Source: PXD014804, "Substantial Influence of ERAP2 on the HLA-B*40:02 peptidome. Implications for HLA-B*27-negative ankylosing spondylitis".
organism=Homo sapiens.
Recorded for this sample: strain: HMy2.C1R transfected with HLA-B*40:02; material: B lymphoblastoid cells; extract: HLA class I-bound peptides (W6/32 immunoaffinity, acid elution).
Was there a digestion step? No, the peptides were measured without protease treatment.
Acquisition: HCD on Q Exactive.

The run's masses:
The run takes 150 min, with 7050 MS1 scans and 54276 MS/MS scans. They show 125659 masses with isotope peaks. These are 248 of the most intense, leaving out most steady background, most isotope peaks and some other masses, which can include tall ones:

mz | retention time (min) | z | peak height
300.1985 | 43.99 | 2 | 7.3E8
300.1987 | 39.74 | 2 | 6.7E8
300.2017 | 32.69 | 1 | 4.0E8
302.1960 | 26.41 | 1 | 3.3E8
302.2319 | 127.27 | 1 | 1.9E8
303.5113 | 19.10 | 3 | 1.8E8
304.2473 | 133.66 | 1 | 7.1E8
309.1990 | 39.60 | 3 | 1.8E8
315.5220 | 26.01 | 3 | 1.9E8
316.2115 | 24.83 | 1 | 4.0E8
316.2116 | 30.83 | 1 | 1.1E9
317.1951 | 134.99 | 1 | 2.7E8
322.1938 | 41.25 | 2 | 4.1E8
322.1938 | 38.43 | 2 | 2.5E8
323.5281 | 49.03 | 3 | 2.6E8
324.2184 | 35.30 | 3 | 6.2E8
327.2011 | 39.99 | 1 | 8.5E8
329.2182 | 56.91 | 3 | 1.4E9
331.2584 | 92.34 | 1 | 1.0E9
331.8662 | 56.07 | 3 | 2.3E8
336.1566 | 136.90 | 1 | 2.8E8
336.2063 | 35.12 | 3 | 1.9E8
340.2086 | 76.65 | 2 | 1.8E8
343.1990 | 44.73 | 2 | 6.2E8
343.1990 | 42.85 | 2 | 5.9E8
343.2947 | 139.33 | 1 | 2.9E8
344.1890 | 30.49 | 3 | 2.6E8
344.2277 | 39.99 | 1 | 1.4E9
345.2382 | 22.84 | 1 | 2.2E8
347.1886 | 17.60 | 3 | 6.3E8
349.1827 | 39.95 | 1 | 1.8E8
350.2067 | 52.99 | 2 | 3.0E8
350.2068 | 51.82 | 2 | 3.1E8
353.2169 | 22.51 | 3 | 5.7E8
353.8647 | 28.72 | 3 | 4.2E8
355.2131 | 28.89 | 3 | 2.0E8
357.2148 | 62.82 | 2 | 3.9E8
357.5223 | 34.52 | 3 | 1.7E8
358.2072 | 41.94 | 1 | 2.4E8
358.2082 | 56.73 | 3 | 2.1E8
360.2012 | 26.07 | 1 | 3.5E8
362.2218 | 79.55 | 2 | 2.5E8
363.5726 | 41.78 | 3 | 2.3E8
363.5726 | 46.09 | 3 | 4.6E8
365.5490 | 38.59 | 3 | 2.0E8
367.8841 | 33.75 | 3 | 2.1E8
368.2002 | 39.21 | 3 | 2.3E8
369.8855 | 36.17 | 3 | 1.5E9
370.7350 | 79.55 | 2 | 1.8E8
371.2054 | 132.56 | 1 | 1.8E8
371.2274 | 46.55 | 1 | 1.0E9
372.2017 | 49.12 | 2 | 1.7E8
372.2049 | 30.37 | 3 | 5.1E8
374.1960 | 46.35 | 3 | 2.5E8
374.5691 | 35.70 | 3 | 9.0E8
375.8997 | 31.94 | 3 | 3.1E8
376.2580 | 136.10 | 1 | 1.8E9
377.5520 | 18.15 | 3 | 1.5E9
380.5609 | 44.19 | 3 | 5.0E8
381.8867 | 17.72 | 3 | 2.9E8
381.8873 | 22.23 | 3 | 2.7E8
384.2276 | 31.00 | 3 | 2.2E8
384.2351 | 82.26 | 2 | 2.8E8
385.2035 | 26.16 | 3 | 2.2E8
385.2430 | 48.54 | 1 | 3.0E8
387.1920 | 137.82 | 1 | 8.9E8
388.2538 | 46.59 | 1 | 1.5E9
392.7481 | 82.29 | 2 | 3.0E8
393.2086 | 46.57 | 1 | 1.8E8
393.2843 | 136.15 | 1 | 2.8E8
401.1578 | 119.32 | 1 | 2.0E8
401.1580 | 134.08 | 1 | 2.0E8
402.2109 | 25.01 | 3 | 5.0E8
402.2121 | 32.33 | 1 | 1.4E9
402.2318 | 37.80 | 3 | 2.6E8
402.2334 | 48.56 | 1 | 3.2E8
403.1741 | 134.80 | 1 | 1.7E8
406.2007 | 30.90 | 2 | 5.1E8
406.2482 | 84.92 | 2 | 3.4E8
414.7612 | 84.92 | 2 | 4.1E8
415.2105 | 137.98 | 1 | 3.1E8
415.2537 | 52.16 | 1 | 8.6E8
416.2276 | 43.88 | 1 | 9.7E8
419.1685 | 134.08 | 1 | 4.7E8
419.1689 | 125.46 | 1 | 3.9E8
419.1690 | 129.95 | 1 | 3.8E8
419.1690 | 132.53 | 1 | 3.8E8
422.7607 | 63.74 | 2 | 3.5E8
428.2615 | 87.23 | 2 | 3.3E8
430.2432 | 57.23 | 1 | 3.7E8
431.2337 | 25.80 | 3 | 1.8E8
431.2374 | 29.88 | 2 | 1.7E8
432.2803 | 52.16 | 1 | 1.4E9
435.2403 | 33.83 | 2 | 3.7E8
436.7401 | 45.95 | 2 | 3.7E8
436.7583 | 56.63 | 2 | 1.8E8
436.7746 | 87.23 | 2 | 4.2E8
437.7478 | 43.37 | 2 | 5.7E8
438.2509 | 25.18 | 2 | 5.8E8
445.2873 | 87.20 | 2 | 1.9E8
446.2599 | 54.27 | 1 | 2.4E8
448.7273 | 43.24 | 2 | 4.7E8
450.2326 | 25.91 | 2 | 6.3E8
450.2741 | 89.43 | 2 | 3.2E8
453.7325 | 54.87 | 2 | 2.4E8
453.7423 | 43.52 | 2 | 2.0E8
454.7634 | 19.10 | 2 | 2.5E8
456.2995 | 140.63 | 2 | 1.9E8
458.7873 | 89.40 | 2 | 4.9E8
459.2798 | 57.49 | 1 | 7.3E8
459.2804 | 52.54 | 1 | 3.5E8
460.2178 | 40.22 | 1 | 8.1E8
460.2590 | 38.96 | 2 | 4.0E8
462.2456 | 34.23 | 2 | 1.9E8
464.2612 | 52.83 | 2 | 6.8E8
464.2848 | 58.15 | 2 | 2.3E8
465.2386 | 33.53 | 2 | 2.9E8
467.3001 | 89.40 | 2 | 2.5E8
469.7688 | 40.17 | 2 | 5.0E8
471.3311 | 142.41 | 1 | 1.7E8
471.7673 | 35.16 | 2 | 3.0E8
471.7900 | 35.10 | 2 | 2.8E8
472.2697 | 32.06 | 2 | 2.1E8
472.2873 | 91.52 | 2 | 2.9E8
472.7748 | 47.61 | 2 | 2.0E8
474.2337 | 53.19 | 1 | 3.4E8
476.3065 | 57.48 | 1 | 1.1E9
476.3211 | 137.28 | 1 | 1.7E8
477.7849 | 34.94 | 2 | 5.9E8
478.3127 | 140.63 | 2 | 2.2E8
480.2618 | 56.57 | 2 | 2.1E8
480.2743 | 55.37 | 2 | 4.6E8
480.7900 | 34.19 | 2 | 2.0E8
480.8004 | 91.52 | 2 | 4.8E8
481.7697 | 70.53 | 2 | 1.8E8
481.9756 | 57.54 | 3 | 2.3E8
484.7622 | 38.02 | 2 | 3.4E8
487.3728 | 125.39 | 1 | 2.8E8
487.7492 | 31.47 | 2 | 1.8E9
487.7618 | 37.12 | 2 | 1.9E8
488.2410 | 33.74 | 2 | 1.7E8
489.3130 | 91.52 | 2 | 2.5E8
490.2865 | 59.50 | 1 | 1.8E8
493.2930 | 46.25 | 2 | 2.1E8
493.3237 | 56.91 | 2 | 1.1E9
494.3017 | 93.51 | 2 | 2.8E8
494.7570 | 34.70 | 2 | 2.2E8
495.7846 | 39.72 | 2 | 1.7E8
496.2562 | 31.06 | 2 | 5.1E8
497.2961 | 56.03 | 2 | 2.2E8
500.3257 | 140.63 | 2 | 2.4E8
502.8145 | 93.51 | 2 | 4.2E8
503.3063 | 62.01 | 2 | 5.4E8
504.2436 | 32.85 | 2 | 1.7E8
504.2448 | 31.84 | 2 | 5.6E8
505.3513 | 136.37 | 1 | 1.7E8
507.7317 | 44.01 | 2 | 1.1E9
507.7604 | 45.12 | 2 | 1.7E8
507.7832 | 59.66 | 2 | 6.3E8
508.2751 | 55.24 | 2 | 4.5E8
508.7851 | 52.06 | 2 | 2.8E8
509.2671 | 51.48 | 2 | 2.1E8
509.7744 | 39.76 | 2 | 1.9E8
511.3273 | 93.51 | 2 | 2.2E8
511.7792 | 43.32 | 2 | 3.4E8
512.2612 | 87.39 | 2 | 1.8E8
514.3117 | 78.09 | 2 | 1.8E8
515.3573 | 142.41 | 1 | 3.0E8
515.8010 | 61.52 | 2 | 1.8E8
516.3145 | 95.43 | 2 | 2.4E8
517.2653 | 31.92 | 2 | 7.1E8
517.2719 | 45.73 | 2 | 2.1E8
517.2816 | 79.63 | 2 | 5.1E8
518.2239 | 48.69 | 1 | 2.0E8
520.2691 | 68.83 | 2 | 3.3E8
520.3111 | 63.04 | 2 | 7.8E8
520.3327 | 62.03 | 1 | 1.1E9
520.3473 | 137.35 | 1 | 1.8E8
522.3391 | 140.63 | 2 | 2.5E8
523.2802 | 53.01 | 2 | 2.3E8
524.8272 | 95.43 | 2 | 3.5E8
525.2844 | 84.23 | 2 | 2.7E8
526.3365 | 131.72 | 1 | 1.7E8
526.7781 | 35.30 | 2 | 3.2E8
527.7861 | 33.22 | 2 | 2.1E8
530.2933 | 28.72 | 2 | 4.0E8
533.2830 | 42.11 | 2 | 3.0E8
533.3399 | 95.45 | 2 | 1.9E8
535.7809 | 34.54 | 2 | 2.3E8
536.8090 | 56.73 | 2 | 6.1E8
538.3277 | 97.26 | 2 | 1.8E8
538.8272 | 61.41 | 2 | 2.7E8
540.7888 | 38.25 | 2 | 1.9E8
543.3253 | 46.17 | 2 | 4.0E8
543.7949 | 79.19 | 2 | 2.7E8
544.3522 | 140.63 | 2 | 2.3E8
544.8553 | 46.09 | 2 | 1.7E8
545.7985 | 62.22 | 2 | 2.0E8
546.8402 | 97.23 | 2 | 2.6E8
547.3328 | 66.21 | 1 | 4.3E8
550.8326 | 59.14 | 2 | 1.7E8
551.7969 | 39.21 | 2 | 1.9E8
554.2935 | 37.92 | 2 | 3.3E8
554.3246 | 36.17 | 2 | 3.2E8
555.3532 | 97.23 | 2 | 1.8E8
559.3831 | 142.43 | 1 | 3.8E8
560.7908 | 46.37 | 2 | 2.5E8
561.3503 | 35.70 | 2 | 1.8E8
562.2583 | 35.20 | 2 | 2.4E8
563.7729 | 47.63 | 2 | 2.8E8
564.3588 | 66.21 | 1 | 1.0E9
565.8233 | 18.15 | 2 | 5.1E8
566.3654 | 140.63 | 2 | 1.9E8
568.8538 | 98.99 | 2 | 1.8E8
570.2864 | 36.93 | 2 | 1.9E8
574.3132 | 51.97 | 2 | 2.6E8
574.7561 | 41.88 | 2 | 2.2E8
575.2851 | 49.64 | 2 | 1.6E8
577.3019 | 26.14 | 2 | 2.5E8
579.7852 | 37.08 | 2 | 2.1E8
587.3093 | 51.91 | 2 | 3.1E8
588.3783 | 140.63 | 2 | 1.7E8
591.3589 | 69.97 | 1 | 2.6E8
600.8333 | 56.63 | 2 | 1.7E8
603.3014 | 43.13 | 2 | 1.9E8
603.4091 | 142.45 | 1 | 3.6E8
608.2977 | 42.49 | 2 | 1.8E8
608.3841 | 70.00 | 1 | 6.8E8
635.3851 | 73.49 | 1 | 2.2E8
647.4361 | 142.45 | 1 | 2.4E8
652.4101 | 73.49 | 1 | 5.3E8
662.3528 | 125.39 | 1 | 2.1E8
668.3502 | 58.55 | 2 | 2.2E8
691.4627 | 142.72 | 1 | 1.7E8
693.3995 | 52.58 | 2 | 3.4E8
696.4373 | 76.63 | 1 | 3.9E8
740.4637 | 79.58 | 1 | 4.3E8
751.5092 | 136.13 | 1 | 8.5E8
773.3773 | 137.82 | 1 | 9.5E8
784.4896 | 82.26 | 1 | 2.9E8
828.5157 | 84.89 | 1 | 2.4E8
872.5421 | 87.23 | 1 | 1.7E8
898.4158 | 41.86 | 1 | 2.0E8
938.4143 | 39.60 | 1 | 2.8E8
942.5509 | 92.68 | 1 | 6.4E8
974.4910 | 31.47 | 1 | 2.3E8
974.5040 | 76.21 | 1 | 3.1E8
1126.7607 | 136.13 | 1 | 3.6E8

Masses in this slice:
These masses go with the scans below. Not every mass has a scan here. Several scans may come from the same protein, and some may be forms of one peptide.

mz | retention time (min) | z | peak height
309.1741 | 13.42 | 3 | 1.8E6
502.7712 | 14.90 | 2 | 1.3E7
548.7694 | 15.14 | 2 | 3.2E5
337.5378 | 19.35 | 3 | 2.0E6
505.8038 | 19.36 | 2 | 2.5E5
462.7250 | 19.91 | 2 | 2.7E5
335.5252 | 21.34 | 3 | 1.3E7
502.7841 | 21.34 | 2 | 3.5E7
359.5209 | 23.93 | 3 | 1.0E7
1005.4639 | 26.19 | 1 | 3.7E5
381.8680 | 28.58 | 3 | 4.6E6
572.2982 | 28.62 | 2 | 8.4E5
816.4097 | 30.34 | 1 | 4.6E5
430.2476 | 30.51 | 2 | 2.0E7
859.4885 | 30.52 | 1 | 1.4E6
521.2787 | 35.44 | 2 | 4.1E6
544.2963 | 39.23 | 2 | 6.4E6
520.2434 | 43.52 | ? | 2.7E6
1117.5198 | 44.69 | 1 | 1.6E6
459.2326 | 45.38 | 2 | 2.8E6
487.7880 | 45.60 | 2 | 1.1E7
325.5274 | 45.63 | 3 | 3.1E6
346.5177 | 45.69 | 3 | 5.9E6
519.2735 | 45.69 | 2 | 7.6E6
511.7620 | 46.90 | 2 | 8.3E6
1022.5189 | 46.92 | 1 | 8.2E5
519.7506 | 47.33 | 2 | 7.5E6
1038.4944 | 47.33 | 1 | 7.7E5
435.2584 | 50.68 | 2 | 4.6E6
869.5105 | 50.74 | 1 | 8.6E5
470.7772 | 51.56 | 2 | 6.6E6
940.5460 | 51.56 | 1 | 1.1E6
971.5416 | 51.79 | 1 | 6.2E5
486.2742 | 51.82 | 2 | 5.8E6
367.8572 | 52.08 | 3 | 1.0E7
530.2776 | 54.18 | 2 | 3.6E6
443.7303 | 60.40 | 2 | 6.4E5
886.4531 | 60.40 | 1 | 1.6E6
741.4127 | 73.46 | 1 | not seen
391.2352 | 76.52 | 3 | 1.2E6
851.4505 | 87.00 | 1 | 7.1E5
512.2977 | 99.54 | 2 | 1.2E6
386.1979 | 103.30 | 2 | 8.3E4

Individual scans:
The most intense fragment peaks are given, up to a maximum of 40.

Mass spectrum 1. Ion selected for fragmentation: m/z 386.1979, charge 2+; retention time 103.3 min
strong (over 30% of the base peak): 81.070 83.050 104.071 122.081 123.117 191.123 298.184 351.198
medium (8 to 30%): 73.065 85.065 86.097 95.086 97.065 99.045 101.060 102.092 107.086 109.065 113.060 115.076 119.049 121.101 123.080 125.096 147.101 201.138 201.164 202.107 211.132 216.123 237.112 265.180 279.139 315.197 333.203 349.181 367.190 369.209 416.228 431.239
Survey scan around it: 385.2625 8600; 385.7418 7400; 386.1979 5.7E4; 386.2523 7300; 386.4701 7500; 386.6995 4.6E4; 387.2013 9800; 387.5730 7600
Best candidate: none found

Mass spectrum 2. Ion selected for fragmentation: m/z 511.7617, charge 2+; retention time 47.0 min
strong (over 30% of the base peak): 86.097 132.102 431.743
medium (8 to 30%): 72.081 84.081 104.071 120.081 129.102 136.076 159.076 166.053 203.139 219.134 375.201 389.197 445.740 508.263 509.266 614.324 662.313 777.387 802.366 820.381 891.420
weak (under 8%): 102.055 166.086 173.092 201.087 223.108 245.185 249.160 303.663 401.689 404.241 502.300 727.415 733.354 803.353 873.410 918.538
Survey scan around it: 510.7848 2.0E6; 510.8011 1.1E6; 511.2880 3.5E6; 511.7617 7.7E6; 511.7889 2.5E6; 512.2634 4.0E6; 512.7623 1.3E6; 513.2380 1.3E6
Best candidate: KEFQEASAL
Assignment confidence: 99%
From: G-protein coupled receptor 35 (GPR35, Q9HC97)
Fragment ions: y1+ = 132.10, y2+ = 203.14, b5+ = 662.31, b6+ = 733.35, b7+ = 820.38, b8+ = 891.42, b7-H2O+ = 802.37, b7-NH3+ = 803.35, b7-H2O++ = 401.69, b8-H2O+ = 873.41, internal-AS = 159.08, internal-EA-CO = 173.09, internal-EA = 201.09, immonium K-NH3 = 84.08, immonium L/I = 86.10, immonium E = 102.06, immonium F = 120.08

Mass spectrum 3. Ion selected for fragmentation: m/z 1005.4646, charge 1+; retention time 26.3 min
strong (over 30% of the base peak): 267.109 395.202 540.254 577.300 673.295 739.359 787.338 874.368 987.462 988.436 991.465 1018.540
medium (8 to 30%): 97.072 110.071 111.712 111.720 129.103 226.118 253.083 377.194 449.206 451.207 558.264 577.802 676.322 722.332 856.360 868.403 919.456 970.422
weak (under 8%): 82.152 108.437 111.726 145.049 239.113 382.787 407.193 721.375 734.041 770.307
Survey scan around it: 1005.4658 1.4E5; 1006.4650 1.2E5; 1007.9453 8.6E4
Best candidate: HEKYDNSL
Assignment confidence: 99%
From: Glyceraldehyde-3-phosphate dehydrogenase (GAPDH, P04406)
Fragment ions: y6+ = 739.36, y7+ = 868.40, b2+ = 267.11, b3+ = 395.20, b4+ = 558.26, b5+ = 673.30, b6+ = 787.34, b7+ = 874.37, y6-NH3+ = 722.33, b4-H2O+ = 540.25, b6-NH3+ = 770.31, b7-H2O+ = 856.36, a2+ = 239.11, prec-H2O+ = 987.46, prec-NH3+ = 988.44, internal-KYD = 407.19, immonium H = 110.07

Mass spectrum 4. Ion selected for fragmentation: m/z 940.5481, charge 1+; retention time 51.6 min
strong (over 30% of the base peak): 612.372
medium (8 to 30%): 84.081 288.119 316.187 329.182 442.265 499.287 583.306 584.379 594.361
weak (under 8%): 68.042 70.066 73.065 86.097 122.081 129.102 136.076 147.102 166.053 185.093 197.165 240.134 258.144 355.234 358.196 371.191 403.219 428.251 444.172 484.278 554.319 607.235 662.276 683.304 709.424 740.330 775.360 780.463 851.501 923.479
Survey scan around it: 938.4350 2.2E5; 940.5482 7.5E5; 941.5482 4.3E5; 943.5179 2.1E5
Best candidate: KEALGIPAAA
Assignment confidence: 99%
From: Bifunctional purine biosynthesis protein ATIC (ATIC, P31939)
Fragment ions: b2+ = 258.14, b3+ = 329.18, b4+ = 442.27, b5+ = 499.29, b6+ = 612.37, b7+ = 709.42, b8+ = 780.46, b9+ = 851.50, b6-H2O+ = 594.36, a6+ = 584.38, internal-PAA = 240.13, internal-ALGI = 355.23, internal-EALG = 371.19, immonium P = 70.07, immonium K-NH3 = 84.08, immonium L/I = 86.10

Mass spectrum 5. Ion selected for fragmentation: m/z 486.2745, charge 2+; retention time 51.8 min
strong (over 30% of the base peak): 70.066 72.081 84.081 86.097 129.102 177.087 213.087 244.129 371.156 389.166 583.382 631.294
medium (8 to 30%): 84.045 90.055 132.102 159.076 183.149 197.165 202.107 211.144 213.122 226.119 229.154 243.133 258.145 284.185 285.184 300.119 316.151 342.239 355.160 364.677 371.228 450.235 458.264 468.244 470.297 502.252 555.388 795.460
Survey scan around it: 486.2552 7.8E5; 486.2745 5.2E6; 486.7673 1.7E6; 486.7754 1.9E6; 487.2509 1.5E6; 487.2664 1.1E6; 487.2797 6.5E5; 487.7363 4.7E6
Best candidate: KELVIPDSA
Assignment confidence: 99%
From: Ral guanine nucleotide dissociation stimulator-like 1 (RGL1, Q9NZL6)
Fragment ions: y1+ = 90.06, y2+ = 177.09, y4+ = 389.17, y5+ = 502.25, b2+ = 258.15, b3+ = 371.23, b4+ = 470.30, b5+ = 583.38, b7+ = 795.46, y2-H2O+ = 159.08, y4-H2O+ = 371.16, a5+ = 555.39, internal-IP-CO = 183.15, internal-IP = 211.14, internal-PD = 213.09, internal-EL = 243.13, internal-PDS = 300.12, immonium P = 70.07, immonium V = 72.08, immonium E-H2O = 84.05, immonium K-NH3 = 84.08, immonium L/I = 86.10

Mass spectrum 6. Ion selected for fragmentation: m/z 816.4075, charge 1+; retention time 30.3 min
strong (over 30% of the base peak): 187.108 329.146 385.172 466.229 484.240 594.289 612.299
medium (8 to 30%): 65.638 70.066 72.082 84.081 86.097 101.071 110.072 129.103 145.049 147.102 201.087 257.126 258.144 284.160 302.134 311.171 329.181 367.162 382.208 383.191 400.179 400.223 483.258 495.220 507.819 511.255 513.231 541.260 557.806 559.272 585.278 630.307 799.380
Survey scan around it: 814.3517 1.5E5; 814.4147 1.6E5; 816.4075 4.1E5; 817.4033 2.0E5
Best candidate: AETTVGAPA
Assignment confidence: 99%
From: Chitinase-3-like protein 2 (CHI3L2, Q15782)
Fragment ions: y2+ = 187.11, y3+ = 258.14, b2+ = 201.09, b3+ = 302.13, b6+ = 559.27, b7+ = 630.31, b4-H2O+ = 385.17, b5-H2O+ = 484.24, b6-H2O+ = 541.26, b7-H2O+ = 612.30, prec-NH3+ = 799.38, internal-TVGA = 329.18, immonium P = 70.07, immonium V = 72.08

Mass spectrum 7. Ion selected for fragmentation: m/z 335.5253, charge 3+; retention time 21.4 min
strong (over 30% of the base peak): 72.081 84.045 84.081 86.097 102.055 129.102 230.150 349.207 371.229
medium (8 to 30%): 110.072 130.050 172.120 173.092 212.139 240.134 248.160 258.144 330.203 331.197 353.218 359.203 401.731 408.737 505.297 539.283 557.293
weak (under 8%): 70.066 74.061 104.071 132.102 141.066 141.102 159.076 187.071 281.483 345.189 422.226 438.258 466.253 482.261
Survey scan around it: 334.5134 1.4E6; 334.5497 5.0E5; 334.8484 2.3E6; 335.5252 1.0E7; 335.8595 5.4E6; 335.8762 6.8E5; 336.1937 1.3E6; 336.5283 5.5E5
Best candidate: KEIEGVTKT
Assignment confidence: 99%
From: Exocyst complex component 4 (EXOC4, Q96A65)
Fragment ions: y2+ = 248.16, y3+ = 349.21, y5+ = 505.30, b2+ = 258.14, b3+ = 371.23, b5+ = 557.29, y1-H2O+ = 102.06, y3-H2O+ = 331.20, b2-H2O+ = 240.13, b3-H2O+ = 353.22, b4-H2O+ = 482.26, b5-H2O+ = 539.28, a2+ = 230.15, internal-EG-CO = 159.08, internal-EG = 187.07, immonium V = 72.08, immonium T = 74.06, immonium E-H2O = 84.05, immonium K-NH3 = 84.08, immonium L/I = 86.10

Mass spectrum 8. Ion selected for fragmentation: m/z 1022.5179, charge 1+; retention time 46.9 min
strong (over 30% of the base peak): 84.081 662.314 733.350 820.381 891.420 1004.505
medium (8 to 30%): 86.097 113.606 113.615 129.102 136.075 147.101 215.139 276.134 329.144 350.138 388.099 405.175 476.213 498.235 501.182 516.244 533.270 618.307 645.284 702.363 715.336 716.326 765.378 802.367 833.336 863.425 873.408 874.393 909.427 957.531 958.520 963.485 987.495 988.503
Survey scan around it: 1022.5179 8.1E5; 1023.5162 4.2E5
Same neutral mass as scan 2, at another charge and at about the same time. Shared peaks include scan 2's b5+, b6+, b7+ and b8+.
Best candidate: KEFQEASAL
Assignment confidence: 99%
From: G-protein coupled receptor 35 (GPR35, Q9HC97)
Fragment ions: y6+ = 618.31, y7+ = 765.38, b4+ = 533.27, b5+ = 662.31, b6+ = 733.35, b7+ = 820.38, b8+ = 891.42, b4-NH3+ = 516.24, b5-NH3+ = 645.28, b6-H2O+ = 715.34, b6-NH3+ = 716.33, b7-H2O+ = 802.37, b8-H2O+ = 873.41, b8-NH3+ = 874.39, a8+ = 863.43, prec-H2O+ = 1004.51, internal-FQ = 276.13, internal-QEA = 329.14, internal-EFQ = 405.18, internal-FQEA = 476.21, immonium K-NH3 = 84.08, immonium L/I = 86.10

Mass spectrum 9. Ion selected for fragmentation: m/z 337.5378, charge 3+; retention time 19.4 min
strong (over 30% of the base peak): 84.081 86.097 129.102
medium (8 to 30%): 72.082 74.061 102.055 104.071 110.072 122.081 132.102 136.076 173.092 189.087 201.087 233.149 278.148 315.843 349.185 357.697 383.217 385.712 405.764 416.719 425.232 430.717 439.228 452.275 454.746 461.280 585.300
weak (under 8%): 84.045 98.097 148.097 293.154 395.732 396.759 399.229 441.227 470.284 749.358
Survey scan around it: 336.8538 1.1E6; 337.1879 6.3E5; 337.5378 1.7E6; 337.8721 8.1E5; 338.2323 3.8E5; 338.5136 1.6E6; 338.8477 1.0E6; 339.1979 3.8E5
Best candidate: AEAKKIHTL
Assignment confidence: 99%
From: Zinc fingers and homeoboxes protein 3 (ZHX3, Q9H4I2)
Fragment ions: y1+ = 132.10, y2+ = 233.15, y7++ = 405.76, y8++ = 470.28, b2+ = 201.09, y7-H2O++ = 396.76, y8-H2O++ = 461.28, a2+ = 173.09, immonium T = 74.06, immonium E-H2O = 84.05, immonium K-NH3 = 84.08, immonium L/I = 86.10, immonium E = 102.06, immonium H = 110.07

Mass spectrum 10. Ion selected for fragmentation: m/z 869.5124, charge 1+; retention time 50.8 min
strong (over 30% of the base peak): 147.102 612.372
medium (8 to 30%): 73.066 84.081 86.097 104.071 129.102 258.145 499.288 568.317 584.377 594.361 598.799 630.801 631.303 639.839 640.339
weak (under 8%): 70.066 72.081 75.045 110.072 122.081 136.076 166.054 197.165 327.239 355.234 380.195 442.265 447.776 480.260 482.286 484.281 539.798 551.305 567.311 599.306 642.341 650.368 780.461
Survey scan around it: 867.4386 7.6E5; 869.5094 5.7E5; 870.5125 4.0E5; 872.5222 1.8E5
Relative to scan 4, this peptide measures about 71.04 Da lighter. Shared peaks include that scan's b2+, b4+, b5+, b6+ and b8+.
Best candidate: KEALGIPAA
Assignment confidence: 99%
From: Bifunctional purine biosynthesis protein ATIC (ATIC, P31939)
Fragment ions: b2+ = 258.15, b4+ = 442.27, b5+ = 499.29, b6+ = 612.37, b8+ = 780.46, b6-H2O+ = 594.36, a6+ = 584.38, internal-ALGI = 355.23, immonium P = 70.07, immonium K-NH3 = 84.08, immonium L/I = 86.10

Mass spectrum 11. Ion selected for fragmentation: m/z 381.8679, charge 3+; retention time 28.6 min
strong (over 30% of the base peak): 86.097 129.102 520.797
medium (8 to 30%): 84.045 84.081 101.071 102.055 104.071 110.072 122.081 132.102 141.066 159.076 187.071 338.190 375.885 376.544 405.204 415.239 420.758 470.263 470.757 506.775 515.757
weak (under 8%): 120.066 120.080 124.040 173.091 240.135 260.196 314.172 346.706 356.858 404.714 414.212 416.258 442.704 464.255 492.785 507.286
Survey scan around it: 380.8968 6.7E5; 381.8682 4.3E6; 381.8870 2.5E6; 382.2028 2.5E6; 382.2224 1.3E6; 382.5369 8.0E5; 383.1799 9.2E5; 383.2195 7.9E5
Best candidate: GEQHRFEKL
Assignment confidence: 99%
From: Formin-like protein 1 (FMNL1, O95466)
Fragment ions: y1+ = 132.10, y2+ = 260.20, y5++ = 346.71, y6++ = 415.24, b2+ = 187.07, b7++ = 442.70, y7-H2O++ = 470.26, y7-NH3++ = 470.76, a2+ = 159.08, immonium E-H2O = 84.05, immonium K-NH3 = 84.08, immonium L/I = 86.10, immonium Q = 101.07, immonium E = 102.06, immonium H = 110.07, immonium F = 120.08

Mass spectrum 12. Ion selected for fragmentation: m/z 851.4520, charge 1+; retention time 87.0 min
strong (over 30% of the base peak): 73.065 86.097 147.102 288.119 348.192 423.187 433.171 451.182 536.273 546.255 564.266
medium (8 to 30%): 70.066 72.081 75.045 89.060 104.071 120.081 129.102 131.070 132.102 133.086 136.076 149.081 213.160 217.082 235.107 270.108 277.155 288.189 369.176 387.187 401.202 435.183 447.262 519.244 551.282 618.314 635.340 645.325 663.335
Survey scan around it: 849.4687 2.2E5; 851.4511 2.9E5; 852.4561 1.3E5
Best candidate: SEAYLVGL
Assignment confidence: 90%
From: Histone H3.3 (H3-3A, P84243) (or a close relative)
Fragment ions: y1+ = 132.10, y3+ = 288.19, b2+ = 217.08, b3+ = 288.12, b4+ = 451.18, b5+ = 564.27, b6+ = 663.34, b4-H2O+ = 433.17, b5-H2O+ = 546.26, b6-H2O+ = 645.33, a4+ = 423.19, a5+ = 536.27, a6+ = 635.34, internal-LV = 213.16, internal-AY = 235.11, internal-YL = 277.16, internal-AYL = 348.19, internal-AYLV = 447.26, immonium V = 72.08, immonium L/I = 86.10, immonium Y = 136.08

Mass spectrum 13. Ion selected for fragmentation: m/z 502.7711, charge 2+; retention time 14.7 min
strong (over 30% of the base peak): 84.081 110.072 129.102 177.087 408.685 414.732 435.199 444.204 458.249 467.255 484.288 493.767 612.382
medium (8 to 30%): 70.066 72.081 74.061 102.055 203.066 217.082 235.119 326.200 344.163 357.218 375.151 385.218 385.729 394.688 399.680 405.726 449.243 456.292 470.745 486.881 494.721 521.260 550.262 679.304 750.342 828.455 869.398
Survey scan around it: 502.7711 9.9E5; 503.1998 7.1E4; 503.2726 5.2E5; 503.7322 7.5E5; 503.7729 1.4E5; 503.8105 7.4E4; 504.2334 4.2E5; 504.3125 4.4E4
Best candidate: REVVKTDSA
Assignment confidence: 99%
From: Zinc finger protein ZPR1 (ZPR1, O75312)
Fragment ions: y2+ = 177.09, y5+ = 521.26, b3+ = 385.22, b4+ = 484.29, b5+ = 612.38, b6++ = 357.22, b7+ = 828.46, b7++ = 414.73, b8++ = 458.25, y4-H2O+ = 375.15, b7-H2O++ = 405.73, b8-H2O++ = 449.24, a4+ = 456.29, prec-H2O++ = 493.77, internal-DS = 203.07, internal-TD = 217.08, immonium V = 72.08, immonium T = 74.06, immonium K-NH3 = 84.08, immonium E = 102.06

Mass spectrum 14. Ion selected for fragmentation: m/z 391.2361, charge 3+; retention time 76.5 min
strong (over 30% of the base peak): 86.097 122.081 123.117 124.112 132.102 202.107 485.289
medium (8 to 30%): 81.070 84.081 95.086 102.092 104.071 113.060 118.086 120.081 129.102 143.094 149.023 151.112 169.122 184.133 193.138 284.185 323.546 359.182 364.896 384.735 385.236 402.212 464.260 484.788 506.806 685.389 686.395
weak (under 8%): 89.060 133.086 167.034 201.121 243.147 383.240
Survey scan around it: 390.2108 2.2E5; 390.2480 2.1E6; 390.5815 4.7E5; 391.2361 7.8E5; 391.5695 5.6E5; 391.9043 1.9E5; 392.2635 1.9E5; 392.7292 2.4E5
Best candidate: KEAELKDLLL
Assignment confidence: 60%
Alternatives: something else 40%
From: Wee1-like protein kinase (WEE1, P30291), if the peptide is right
Fragment ions: y1+ = 132.10, b8++ = 464.26, prec-H2O+++ = 385.24, immonium K-NH3 = 84.08, immonium L/I = 86.10

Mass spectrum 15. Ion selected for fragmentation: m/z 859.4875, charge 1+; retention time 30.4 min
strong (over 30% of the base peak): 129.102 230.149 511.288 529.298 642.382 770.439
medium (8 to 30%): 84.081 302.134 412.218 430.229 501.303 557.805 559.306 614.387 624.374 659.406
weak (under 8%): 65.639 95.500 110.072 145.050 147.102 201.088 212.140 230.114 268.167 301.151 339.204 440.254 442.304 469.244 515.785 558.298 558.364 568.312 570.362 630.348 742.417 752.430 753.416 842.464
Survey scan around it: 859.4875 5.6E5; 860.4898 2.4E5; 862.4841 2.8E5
Best candidate: AETKVLQA
Assignment confidence: 99%
From: Protein ZNRD2 (ZNRD2, O60232)
Fragment ions: y5+ = 558.36, y6+ = 659.41, b2+ = 201.09, b3+ = 302.13, b4+ = 430.23, b5+ = 529.30, b6+ = 642.38, b7+ = 770.44, b4-H2O+ = 412.22, b5-H2O+ = 511.29, b6-H2O+ = 624.37, b7-H2O+ = 752.43, b7-NH3+ = 753.42, a5+ = 501.30, a6+ = 614.39, prec-NH3+ = 842.46, internal-TK-H2O = 212.14, internal-TK = 230.15, internal-TKVL = 442.30, immonium K-NH3 = 84.08

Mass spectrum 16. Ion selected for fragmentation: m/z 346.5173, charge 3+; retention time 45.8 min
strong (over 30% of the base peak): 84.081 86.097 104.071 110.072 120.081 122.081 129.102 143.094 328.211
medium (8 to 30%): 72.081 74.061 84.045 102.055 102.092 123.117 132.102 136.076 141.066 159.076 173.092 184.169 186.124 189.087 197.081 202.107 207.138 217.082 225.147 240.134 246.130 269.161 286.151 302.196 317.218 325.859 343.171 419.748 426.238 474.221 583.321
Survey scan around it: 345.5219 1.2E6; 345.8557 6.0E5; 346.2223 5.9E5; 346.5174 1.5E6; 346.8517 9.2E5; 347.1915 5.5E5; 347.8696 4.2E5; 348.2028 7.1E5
Best candidate: GERPDTIHL
Assignment confidence: 99%
From: A-kinase anchor protein 17A (AKAP17A, Q02040)
Fragment ions: y1+ = 132.10, y2+ = 269.16, y7++ = 426.24, b3+ = 343.17, a2+ = 159.08, immonium T = 74.06, immonium E-H2O = 84.05, immonium L/I = 86.10, immonium E = 102.06, immonium H = 110.07

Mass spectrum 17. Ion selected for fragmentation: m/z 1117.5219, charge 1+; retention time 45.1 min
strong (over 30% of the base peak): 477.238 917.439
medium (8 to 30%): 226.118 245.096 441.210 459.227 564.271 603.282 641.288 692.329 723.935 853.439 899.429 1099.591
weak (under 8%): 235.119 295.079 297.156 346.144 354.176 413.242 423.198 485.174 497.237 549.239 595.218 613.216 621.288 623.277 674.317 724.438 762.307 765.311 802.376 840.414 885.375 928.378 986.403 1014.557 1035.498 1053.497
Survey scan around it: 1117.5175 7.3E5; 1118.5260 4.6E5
Best candidate: AEPQAGSPM(ox)TL
Assignment confidence: 99%
From: Fc receptor-like A (FCRLA, Q7L513)
Fragment ions: y4+ = 477.24, y5+ = 564.27, y6+ = 621.29, y7+ = 692.33, y9+ = 917.44, b5+ = 497.24, b7+ = 641.29, b9+ = 885.38, y4-CH4SO+ = 413.24, y4-H2O+ = 459.23, y6-H2O+ = 603.28, y7-H2O+ = 674.32, y8-H2O+ = 802.38, y9-CH4SO+ = 853.44, y9-H2O+ = 899.43, b7-H2O+ = 623.28, internal-PQ = 226.12, internal-PM(ox) = 245.10, internal-PQA = 297.16, internal-PM(ox)T = 346.14, internal-PQAG = 354.18, internal-PQAGS = 441.21

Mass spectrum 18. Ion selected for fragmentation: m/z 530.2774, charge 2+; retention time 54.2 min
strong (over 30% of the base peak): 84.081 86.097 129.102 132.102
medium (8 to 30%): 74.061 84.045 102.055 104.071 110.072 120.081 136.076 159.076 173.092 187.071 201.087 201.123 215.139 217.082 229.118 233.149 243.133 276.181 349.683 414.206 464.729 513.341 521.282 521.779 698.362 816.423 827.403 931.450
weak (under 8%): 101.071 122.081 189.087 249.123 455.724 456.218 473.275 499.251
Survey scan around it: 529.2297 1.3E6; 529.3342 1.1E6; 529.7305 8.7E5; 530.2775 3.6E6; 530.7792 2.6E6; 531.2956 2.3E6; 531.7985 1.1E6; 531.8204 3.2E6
Best candidate: KDGFLHETL
Assignment confidence: 99%
From: Protein FRG1 (FRG1, Q14331)
Fragment ions: y1+ = 132.10, y2+ = 233.15, y4+ = 499.25, y7+ = 816.42, y8+ = 931.45, b6+ = 698.36, b6++ = 349.68, b7+ = 827.40, b7++ = 414.21, b8++ = 464.73, y2-H2O+ = 215.14, b8-H2O++ = 455.72, b8-NH3++ = 456.22, immonium T = 74.06, immonium E-H2O = 84.05, immonium K-NH3 = 84.08, immonium L/I = 86.10, immonium E = 102.06, immonium H = 110.07, immonium F = 120.08

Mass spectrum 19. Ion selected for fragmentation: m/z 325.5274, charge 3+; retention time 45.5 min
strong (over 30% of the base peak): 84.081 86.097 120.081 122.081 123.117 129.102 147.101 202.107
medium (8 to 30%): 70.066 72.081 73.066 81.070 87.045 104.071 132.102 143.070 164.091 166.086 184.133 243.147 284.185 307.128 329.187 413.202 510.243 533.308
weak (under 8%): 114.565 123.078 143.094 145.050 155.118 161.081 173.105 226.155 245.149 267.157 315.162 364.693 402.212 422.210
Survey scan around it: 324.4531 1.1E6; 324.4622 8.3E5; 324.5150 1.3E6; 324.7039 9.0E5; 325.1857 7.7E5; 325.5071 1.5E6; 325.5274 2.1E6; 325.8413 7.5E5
Best candidate: KEALPKAAF
Assignment confidence: 90%
From: Protein Red (IK, Q13123)
Fragment ions: y1+ = 166.09, y5+ = 533.31, y5++ = 267.16, b3+ = 329.19, immonium P = 70.07, immonium K-NH3 = 84.08, immonium L/I = 86.10, immonium F = 120.08

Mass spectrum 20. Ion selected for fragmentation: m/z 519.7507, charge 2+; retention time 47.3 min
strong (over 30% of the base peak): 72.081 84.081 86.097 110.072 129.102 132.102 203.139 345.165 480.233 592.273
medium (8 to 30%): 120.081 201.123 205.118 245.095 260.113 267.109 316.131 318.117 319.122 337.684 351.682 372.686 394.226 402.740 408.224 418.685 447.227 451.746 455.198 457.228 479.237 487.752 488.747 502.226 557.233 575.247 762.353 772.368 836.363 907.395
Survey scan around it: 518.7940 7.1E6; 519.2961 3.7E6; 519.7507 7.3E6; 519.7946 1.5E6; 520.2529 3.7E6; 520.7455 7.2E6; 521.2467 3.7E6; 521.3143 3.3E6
Best candidate: KDFSNPM(ox)AL
Assignment confidence: 99%
From: Zinc finger protein 646 (ZNF646, O15015)
Fragment ions: y1+ = 132.10, y2+ = 203.14, y4+ = 447.23, b5+ = 592.27, b6++ = 345.17, b7+ = 836.36, b7++ = 418.69, b8+ = 907.40, b5-NH3+ = 575.25, b7-CH4SO+ = 772.37, prec-CH4SO++ = 487.75, internal-PM(ox) = 245.10, internal-PM(ox)A = 316.13, immonium K-NH3 = 84.08, immonium L/I = 86.10, immonium F = 120.08

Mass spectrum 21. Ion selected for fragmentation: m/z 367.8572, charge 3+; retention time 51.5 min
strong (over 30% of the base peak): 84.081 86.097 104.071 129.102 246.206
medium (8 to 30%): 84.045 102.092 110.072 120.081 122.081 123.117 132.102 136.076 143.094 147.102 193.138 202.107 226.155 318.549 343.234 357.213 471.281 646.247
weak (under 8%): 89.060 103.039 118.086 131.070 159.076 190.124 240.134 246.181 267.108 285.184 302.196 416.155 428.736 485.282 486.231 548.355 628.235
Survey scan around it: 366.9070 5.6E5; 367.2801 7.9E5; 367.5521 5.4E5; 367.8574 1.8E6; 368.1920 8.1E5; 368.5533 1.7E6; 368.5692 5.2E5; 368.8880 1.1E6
Best candidate: TEHYDIPKV
Assignment confidence: 99%
From: Protein FAM32A (FAM32A, Q9Y421)
Fragment ions: y1+ = 118.09, y2+ = 246.18, y3+ = 343.23, b5+ = 646.25, b5-H2O+ = 628.24, internal-HYD = 416.16, immonium E-H2O = 84.05, immonium K-NH3 = 84.08, immonium L/I = 86.10, immonium H = 110.07, immonium Y = 136.08

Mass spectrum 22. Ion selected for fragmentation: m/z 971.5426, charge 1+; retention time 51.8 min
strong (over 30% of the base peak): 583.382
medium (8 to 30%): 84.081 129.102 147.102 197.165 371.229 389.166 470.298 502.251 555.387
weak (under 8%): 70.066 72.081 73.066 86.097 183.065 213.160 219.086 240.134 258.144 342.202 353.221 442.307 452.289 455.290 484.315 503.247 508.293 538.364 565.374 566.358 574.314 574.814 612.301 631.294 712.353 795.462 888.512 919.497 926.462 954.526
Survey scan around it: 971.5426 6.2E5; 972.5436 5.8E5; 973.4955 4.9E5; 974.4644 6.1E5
Same neutral mass as scan 5, at another charge and at about the same time. The peaks in common include that scan's b2+, b3+, b4+, b5+, b7+, y4+ and y5+.
Best candidate: KELVIPDSA
Assignment confidence: 99%
From: Ral guanine nucleotide dissociation stimulator-like 1 (RGL1, Q9NZL6)
Fragment ions: y4+ = 389.17, y5+ = 502.25, b2+ = 258.14, b3+ = 371.23, b4+ = 470.30, b5+ = 583.38, b7+ = 795.46, b4-H2O+ = 452.29, b5-H2O+ = 565.37, b5-NH3+ = 566.36, a5+ = 555.39, internal-LV = 213.16, internal-ELV = 342.20, internal-ELVI = 455.29, immonium P = 70.07, immonium V = 72.08, immonium K-NH3 = 84.08, immonium L/I = 86.10

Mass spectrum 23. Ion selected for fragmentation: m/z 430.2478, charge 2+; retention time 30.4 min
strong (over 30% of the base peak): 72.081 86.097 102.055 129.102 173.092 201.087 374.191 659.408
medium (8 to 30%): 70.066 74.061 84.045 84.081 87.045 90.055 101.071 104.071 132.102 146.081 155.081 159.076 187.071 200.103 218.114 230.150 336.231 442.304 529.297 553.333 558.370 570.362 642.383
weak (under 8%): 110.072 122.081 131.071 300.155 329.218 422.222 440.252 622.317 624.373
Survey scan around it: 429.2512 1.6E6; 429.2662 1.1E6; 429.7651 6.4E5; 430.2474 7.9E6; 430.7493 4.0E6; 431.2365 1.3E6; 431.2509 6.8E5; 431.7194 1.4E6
The same neutral mass as scan 15, in a different charge state and at about the same time. The peaks in common include scan 15's b2+, b5+, b6+, y5+ and y6+.
Best candidate: AETKVLQA
Assignment confidence: 75%
Alternatives: AGIVTSLQA 15%; LSGISALQA 5%
More than one sequence is compatible with the scan.
From: Protein ZNRD2 (ZNRD2, O60232), if the peptide is right
Fragment ions, assuming the first: y1+ = 90.06, y2+ = 218.11, y5+ = 558.37, y6+ = 659.41, b2+ = 201.09, b5+ = 529.30, b6+ = 642.38, y2-H2O+ = 200.10, b6-H2O+ = 624.37, a2+ = 173.09, internal-TK = 230.15, internal-TKV = 329.22, internal-TKVL = 442.30, immonium V = 72.08, immonium T = 74.06, immonium E-H2O = 84.05, immonium K-NH3 = 84.08, immonium L/I = 86.10, immonium Q = 101.07, immonium E = 102.06

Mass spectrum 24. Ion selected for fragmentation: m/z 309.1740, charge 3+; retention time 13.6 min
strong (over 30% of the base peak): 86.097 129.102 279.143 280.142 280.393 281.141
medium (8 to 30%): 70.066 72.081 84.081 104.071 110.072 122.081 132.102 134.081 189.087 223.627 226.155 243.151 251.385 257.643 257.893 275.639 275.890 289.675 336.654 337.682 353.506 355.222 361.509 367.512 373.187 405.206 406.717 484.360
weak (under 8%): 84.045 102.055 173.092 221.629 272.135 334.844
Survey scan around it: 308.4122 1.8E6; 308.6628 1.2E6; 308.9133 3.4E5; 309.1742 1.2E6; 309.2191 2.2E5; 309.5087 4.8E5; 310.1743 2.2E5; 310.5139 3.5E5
Best candidate: SEHKSPKL
Assignment confidence: 85%
Alternatives: something else 15%
From: Protein FAM161A (FAM161A, Q3B820)
Fragment ions: y1+ = 132.10, y6++ = 355.22, a2+ = 189.09, immonium P = 70.07, immonium E-H2O = 84.05, immonium K-NH3 = 84.08, immonium L/I = 86.10, immonium E = 102.06, immonium H = 110.07

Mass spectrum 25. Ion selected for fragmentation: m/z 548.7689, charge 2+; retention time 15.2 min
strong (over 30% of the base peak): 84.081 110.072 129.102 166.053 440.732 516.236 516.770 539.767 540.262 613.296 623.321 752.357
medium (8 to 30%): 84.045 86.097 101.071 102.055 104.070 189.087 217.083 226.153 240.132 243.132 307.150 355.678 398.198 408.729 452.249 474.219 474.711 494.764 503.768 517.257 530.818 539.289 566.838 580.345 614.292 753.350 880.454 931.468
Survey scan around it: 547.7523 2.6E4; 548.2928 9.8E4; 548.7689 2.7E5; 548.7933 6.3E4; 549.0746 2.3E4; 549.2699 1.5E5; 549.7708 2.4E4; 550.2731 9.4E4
Best candidate: SEKETRSIM(ox)
Assignment confidence: 80%
Alternatives: something else 20%
Fragment ions: y1+ = 166.05, y5+ = 623.32, y6+ = 752.36, y7+ = 880.45, y7++ = 440.73, b2+ = 217.08, b4+ = 474.22, b8+ = 931.47, y7-CH4SO++ = 408.73, a2+ = 189.09, prec-CH4SO++ = 516.77, prec-H2O++ = 539.77, prec-NH3++ = 540.26, immonium E-H2O = 84.05, immonium K-NH3 = 84.08, immonium L/I = 86.10, immonium E = 102.06

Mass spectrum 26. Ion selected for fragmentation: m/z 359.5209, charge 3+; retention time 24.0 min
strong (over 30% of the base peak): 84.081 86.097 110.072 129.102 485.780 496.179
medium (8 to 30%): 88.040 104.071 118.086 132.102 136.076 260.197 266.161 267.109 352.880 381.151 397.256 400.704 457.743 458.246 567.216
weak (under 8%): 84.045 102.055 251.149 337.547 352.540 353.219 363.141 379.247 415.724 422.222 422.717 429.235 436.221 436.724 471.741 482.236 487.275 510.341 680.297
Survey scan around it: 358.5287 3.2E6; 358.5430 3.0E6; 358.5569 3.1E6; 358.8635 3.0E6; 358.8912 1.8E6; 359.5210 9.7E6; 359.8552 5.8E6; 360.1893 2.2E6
Best candidate: HENDAIHKI
Assignment confidence: 99%
From: Tubulin delta chain (TUBD1, Q9UJT1)
Fragment ions: y1+ = 132.10, y2+ = 260.20, y3+ = 397.26, y4+ = 510.34, b2+ = 267.11, b3+ = 381.15, b4+ = 496.18, b5+ = 567.22, b6+ = 680.30, y3-H2O+ = 379.25, b3-H2O+ = 363.14, internal-IH = 251.15, internal-HK = 266.16, immonium E-H2O = 84.05, immonium K-NH3 = 84.08, immonium L/I = 86.10, immonium D = 88.04, immonium E = 102.06, immonium H = 110.07

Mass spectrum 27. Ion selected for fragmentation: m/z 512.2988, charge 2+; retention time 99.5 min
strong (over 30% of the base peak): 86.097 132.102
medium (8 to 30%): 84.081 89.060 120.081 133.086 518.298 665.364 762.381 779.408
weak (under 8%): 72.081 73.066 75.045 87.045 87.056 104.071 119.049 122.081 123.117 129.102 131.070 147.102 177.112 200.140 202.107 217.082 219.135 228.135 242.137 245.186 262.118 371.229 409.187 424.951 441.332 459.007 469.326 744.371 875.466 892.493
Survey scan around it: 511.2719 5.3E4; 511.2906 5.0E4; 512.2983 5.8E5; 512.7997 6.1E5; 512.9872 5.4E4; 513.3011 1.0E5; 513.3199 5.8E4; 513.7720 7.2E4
Best candidate: KEIFFNIL
Assignment confidence: 99%
From: Protein OS-9 (OS9, Q13438)
Fragment ions: y1+ = 132.10, y2+ = 245.19, b3+ = 371.23, b4+ = 518.30, b5+ = 665.36, b6+ = 779.41, b7+ = 892.49, b6-NH3+ = 762.38, b7-NH3+ = 875.47, internal-NI-CO = 200.14, internal-NI = 228.14, internal-FN = 262.12, internal-FFN = 409.19, immonium K-NH3 = 84.08, immonium L/I = 86.10, immonium N = 87.06, immonium F = 120.08

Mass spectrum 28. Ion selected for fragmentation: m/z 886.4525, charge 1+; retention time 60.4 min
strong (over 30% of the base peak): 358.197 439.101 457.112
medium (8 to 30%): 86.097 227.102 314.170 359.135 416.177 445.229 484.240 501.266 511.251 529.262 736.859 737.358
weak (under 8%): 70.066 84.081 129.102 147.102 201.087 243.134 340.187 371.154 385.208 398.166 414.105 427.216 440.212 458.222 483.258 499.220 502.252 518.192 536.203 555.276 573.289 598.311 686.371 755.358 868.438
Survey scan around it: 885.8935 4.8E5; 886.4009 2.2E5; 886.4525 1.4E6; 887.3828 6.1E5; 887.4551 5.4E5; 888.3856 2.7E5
Best candidate: AELAGSPEL
Assignment confidence: 99%
From: HCLS1-binding protein 3 (HS1BP3, Q53T59)
Fragment ions: y3+ = 358.20, y4+ = 445.23, y5+ = 502.25, y6+ = 573.29, y7+ = 686.37, b2+ = 201.09, b3+ = 314.17, b4+ = 385.21, b6+ = 529.26, b8+ = 755.36, y2-H2O+ = 243.13, y3-H2O+ = 340.19, y4-H2O+ = 427.22, y5-H2O+ = 484.24, y6-H2O+ = 555.28, b6-H2O+ = 511.25, a6+ = 501.27, prec-H2O+ = 868.44, internal-PE = 227.10, internal-GSPE = 371.15, immonium P = 70.07, immonium L/I = 86.10

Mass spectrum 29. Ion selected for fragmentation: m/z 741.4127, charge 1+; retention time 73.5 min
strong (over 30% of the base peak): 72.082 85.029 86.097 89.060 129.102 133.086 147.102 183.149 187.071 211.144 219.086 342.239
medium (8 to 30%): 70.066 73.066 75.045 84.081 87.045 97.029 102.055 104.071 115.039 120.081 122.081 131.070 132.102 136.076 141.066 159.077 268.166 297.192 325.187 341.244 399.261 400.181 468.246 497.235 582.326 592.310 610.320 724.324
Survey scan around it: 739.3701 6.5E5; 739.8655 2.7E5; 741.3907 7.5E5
Best candidate: GDLGGPII
Assignment confidence: 90%
From: Heterogeneous nuclear ribonucleoprotein K (HNRNPK, P61978)
Fragment ions: y1+ = 132.10, y3+ = 342.24, y4+ = 399.26, b5+ = 400.18, b6+ = 497.24, b7+ = 610.32, b7-H2O+ = 592.31, a7+ = 582.33, internal-GPI = 268.17, internal-LGGP = 325.19, immonium P = 70.07, immonium L/I = 86.10

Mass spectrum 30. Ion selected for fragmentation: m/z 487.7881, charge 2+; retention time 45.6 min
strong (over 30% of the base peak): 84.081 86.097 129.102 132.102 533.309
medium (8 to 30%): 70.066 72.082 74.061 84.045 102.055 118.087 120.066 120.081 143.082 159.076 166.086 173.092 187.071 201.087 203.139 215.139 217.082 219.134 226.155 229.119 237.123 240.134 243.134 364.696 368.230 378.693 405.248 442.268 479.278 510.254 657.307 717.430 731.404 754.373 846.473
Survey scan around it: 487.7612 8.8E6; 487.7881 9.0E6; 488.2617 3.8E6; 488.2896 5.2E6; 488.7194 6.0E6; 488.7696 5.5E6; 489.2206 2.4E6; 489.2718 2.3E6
Best candidate: KEALPKAAF
Assignment confidence: 99%
From: Protein Red (IK, Q13123)
Fragment ions: y1+ = 166.09, y2+ = 237.12, y5+ = 533.31, y7+ = 717.43, y8+ = 846.47, b4+ = 442.27, b8++ = 405.25, b2-H2O+ = 240.13, prec-NH3++ = 479.28, internal-PKAA = 368.23, immonium P = 70.07, immonium E-H2O = 84.05, immonium K-NH3 = 84.08, immonium L/I = 86.10, immonium E = 102.06, immonium F = 120.08

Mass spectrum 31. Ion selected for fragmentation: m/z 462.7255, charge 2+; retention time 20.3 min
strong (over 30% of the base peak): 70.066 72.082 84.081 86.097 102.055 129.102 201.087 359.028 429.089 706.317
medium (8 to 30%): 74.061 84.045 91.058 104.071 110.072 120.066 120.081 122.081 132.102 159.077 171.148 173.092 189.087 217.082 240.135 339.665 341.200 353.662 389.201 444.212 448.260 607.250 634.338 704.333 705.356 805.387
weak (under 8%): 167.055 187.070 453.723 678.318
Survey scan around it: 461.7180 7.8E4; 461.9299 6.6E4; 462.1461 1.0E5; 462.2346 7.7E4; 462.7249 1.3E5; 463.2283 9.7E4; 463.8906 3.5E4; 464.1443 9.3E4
Best candidate: SESRM(ox)VVT
Assignment confidence: 95%
From: General transcription factor II-I (GTF2I, P78347)
Fragment ions: y1+ = 120.07, b2+ = 217.08, b5+ = 607.25, b6+ = 706.32, b6++ = 353.66, b7+ = 805.39, y1-H2O+ = 102.06, a2+ = 189.09, prec-H2O++ = 453.72, immonium V = 72.08, immonium T = 74.06, immonium E-H2O = 84.05

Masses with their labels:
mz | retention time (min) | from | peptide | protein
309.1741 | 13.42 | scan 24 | SEHKSPKL | FAM161A
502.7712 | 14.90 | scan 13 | REVVKTDSA | ZPR1
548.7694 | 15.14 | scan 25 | SEKETRSIM(ox) (uncertain) | -
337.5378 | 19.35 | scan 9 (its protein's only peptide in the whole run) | AEAKKIHTL | ZHX3 (rests on one peptide)
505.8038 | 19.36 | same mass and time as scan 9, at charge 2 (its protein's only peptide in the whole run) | AEAKKIHTL | ZHX3 (rests on one peptide)
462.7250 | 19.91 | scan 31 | SESRM(ox)VVT | GTF2I
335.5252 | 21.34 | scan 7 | KEIEGVTKT | EXOC4
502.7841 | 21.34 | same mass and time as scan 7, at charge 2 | KEIEGVTKT | EXOC4
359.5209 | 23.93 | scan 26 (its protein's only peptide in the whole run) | HENDAIHKI | TUBD1 (rests on one peptide)
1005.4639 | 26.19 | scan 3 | HEKYDNSL | GAPDH
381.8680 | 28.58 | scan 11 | GEQHRFEKL | FMNL1
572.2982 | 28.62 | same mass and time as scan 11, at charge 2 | GEQHRFEKL | FMNL1
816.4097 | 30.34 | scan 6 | AETTVGAPA | CHI3L2
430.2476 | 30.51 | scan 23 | AETKVLQA (uncertain) | ZNRD2, if the peptide is right
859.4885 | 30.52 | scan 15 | AETKVLQA | ZNRD2
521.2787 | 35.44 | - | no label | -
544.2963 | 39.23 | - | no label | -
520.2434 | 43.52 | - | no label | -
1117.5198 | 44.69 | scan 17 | AEPQAGSPM(ox)TL | FCRLA
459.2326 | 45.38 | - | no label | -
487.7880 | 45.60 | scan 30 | KEALPKAAF | IK
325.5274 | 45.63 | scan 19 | KEALPKAAF | IK
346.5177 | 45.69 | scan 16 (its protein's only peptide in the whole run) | GERPDTIHL | AKAP17A (rests on one peptide)
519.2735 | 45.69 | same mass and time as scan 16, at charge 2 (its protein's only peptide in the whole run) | GERPDTIHL | AKAP17A (rests on one peptide)
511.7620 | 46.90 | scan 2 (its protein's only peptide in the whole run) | KEFQEASAL | GPR35 (rests on one peptide)
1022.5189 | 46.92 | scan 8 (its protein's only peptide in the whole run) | KEFQEASAL | GPR35 (rests on one peptide)
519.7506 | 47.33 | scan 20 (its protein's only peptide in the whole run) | KDFSNPM(ox)AL | ZNF646 (rests on one peptide)
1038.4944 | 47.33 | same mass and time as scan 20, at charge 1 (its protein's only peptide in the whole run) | KDFSNPM(ox)AL | ZNF646 (rests on one peptide)
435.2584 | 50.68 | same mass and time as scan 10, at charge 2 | KEALGIPAA | ATIC
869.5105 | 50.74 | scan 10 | KEALGIPAA | ATIC
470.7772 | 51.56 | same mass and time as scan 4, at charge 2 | KEALGIPAAA | ATIC
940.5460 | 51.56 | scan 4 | KEALGIPAAA | ATIC
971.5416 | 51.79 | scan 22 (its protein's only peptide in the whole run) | KELVIPDSA | RGL1 (rests on one peptide)
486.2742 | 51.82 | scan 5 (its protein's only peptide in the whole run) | KELVIPDSA | RGL1 (rests on one peptide)
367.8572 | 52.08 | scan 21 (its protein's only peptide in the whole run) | TEHYDIPKV | FAM32A (rests on one peptide)
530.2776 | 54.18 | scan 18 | KDGFLHETL | FRG1
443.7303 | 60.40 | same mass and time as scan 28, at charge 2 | AELAGSPEL | HS1BP3
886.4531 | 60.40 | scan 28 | AELAGSPEL | HS1BP3
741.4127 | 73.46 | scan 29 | GDLGGPII | HNRNPK
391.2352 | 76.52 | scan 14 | KEAELKDLLL (uncertain) | WEE1, if the peptide is right
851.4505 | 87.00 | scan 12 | SEAYLVGL | H3-3A (or a close relative)
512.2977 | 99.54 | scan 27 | KEIFFNIL | OS9
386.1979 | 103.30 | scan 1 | no label | -

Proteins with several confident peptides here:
- Scans 4 and 10: 2 peptides of Bifunctional purine biosynthesis protein ATIC (ATIC, P31939). These scans cover residues 254-263 of its 592 residues.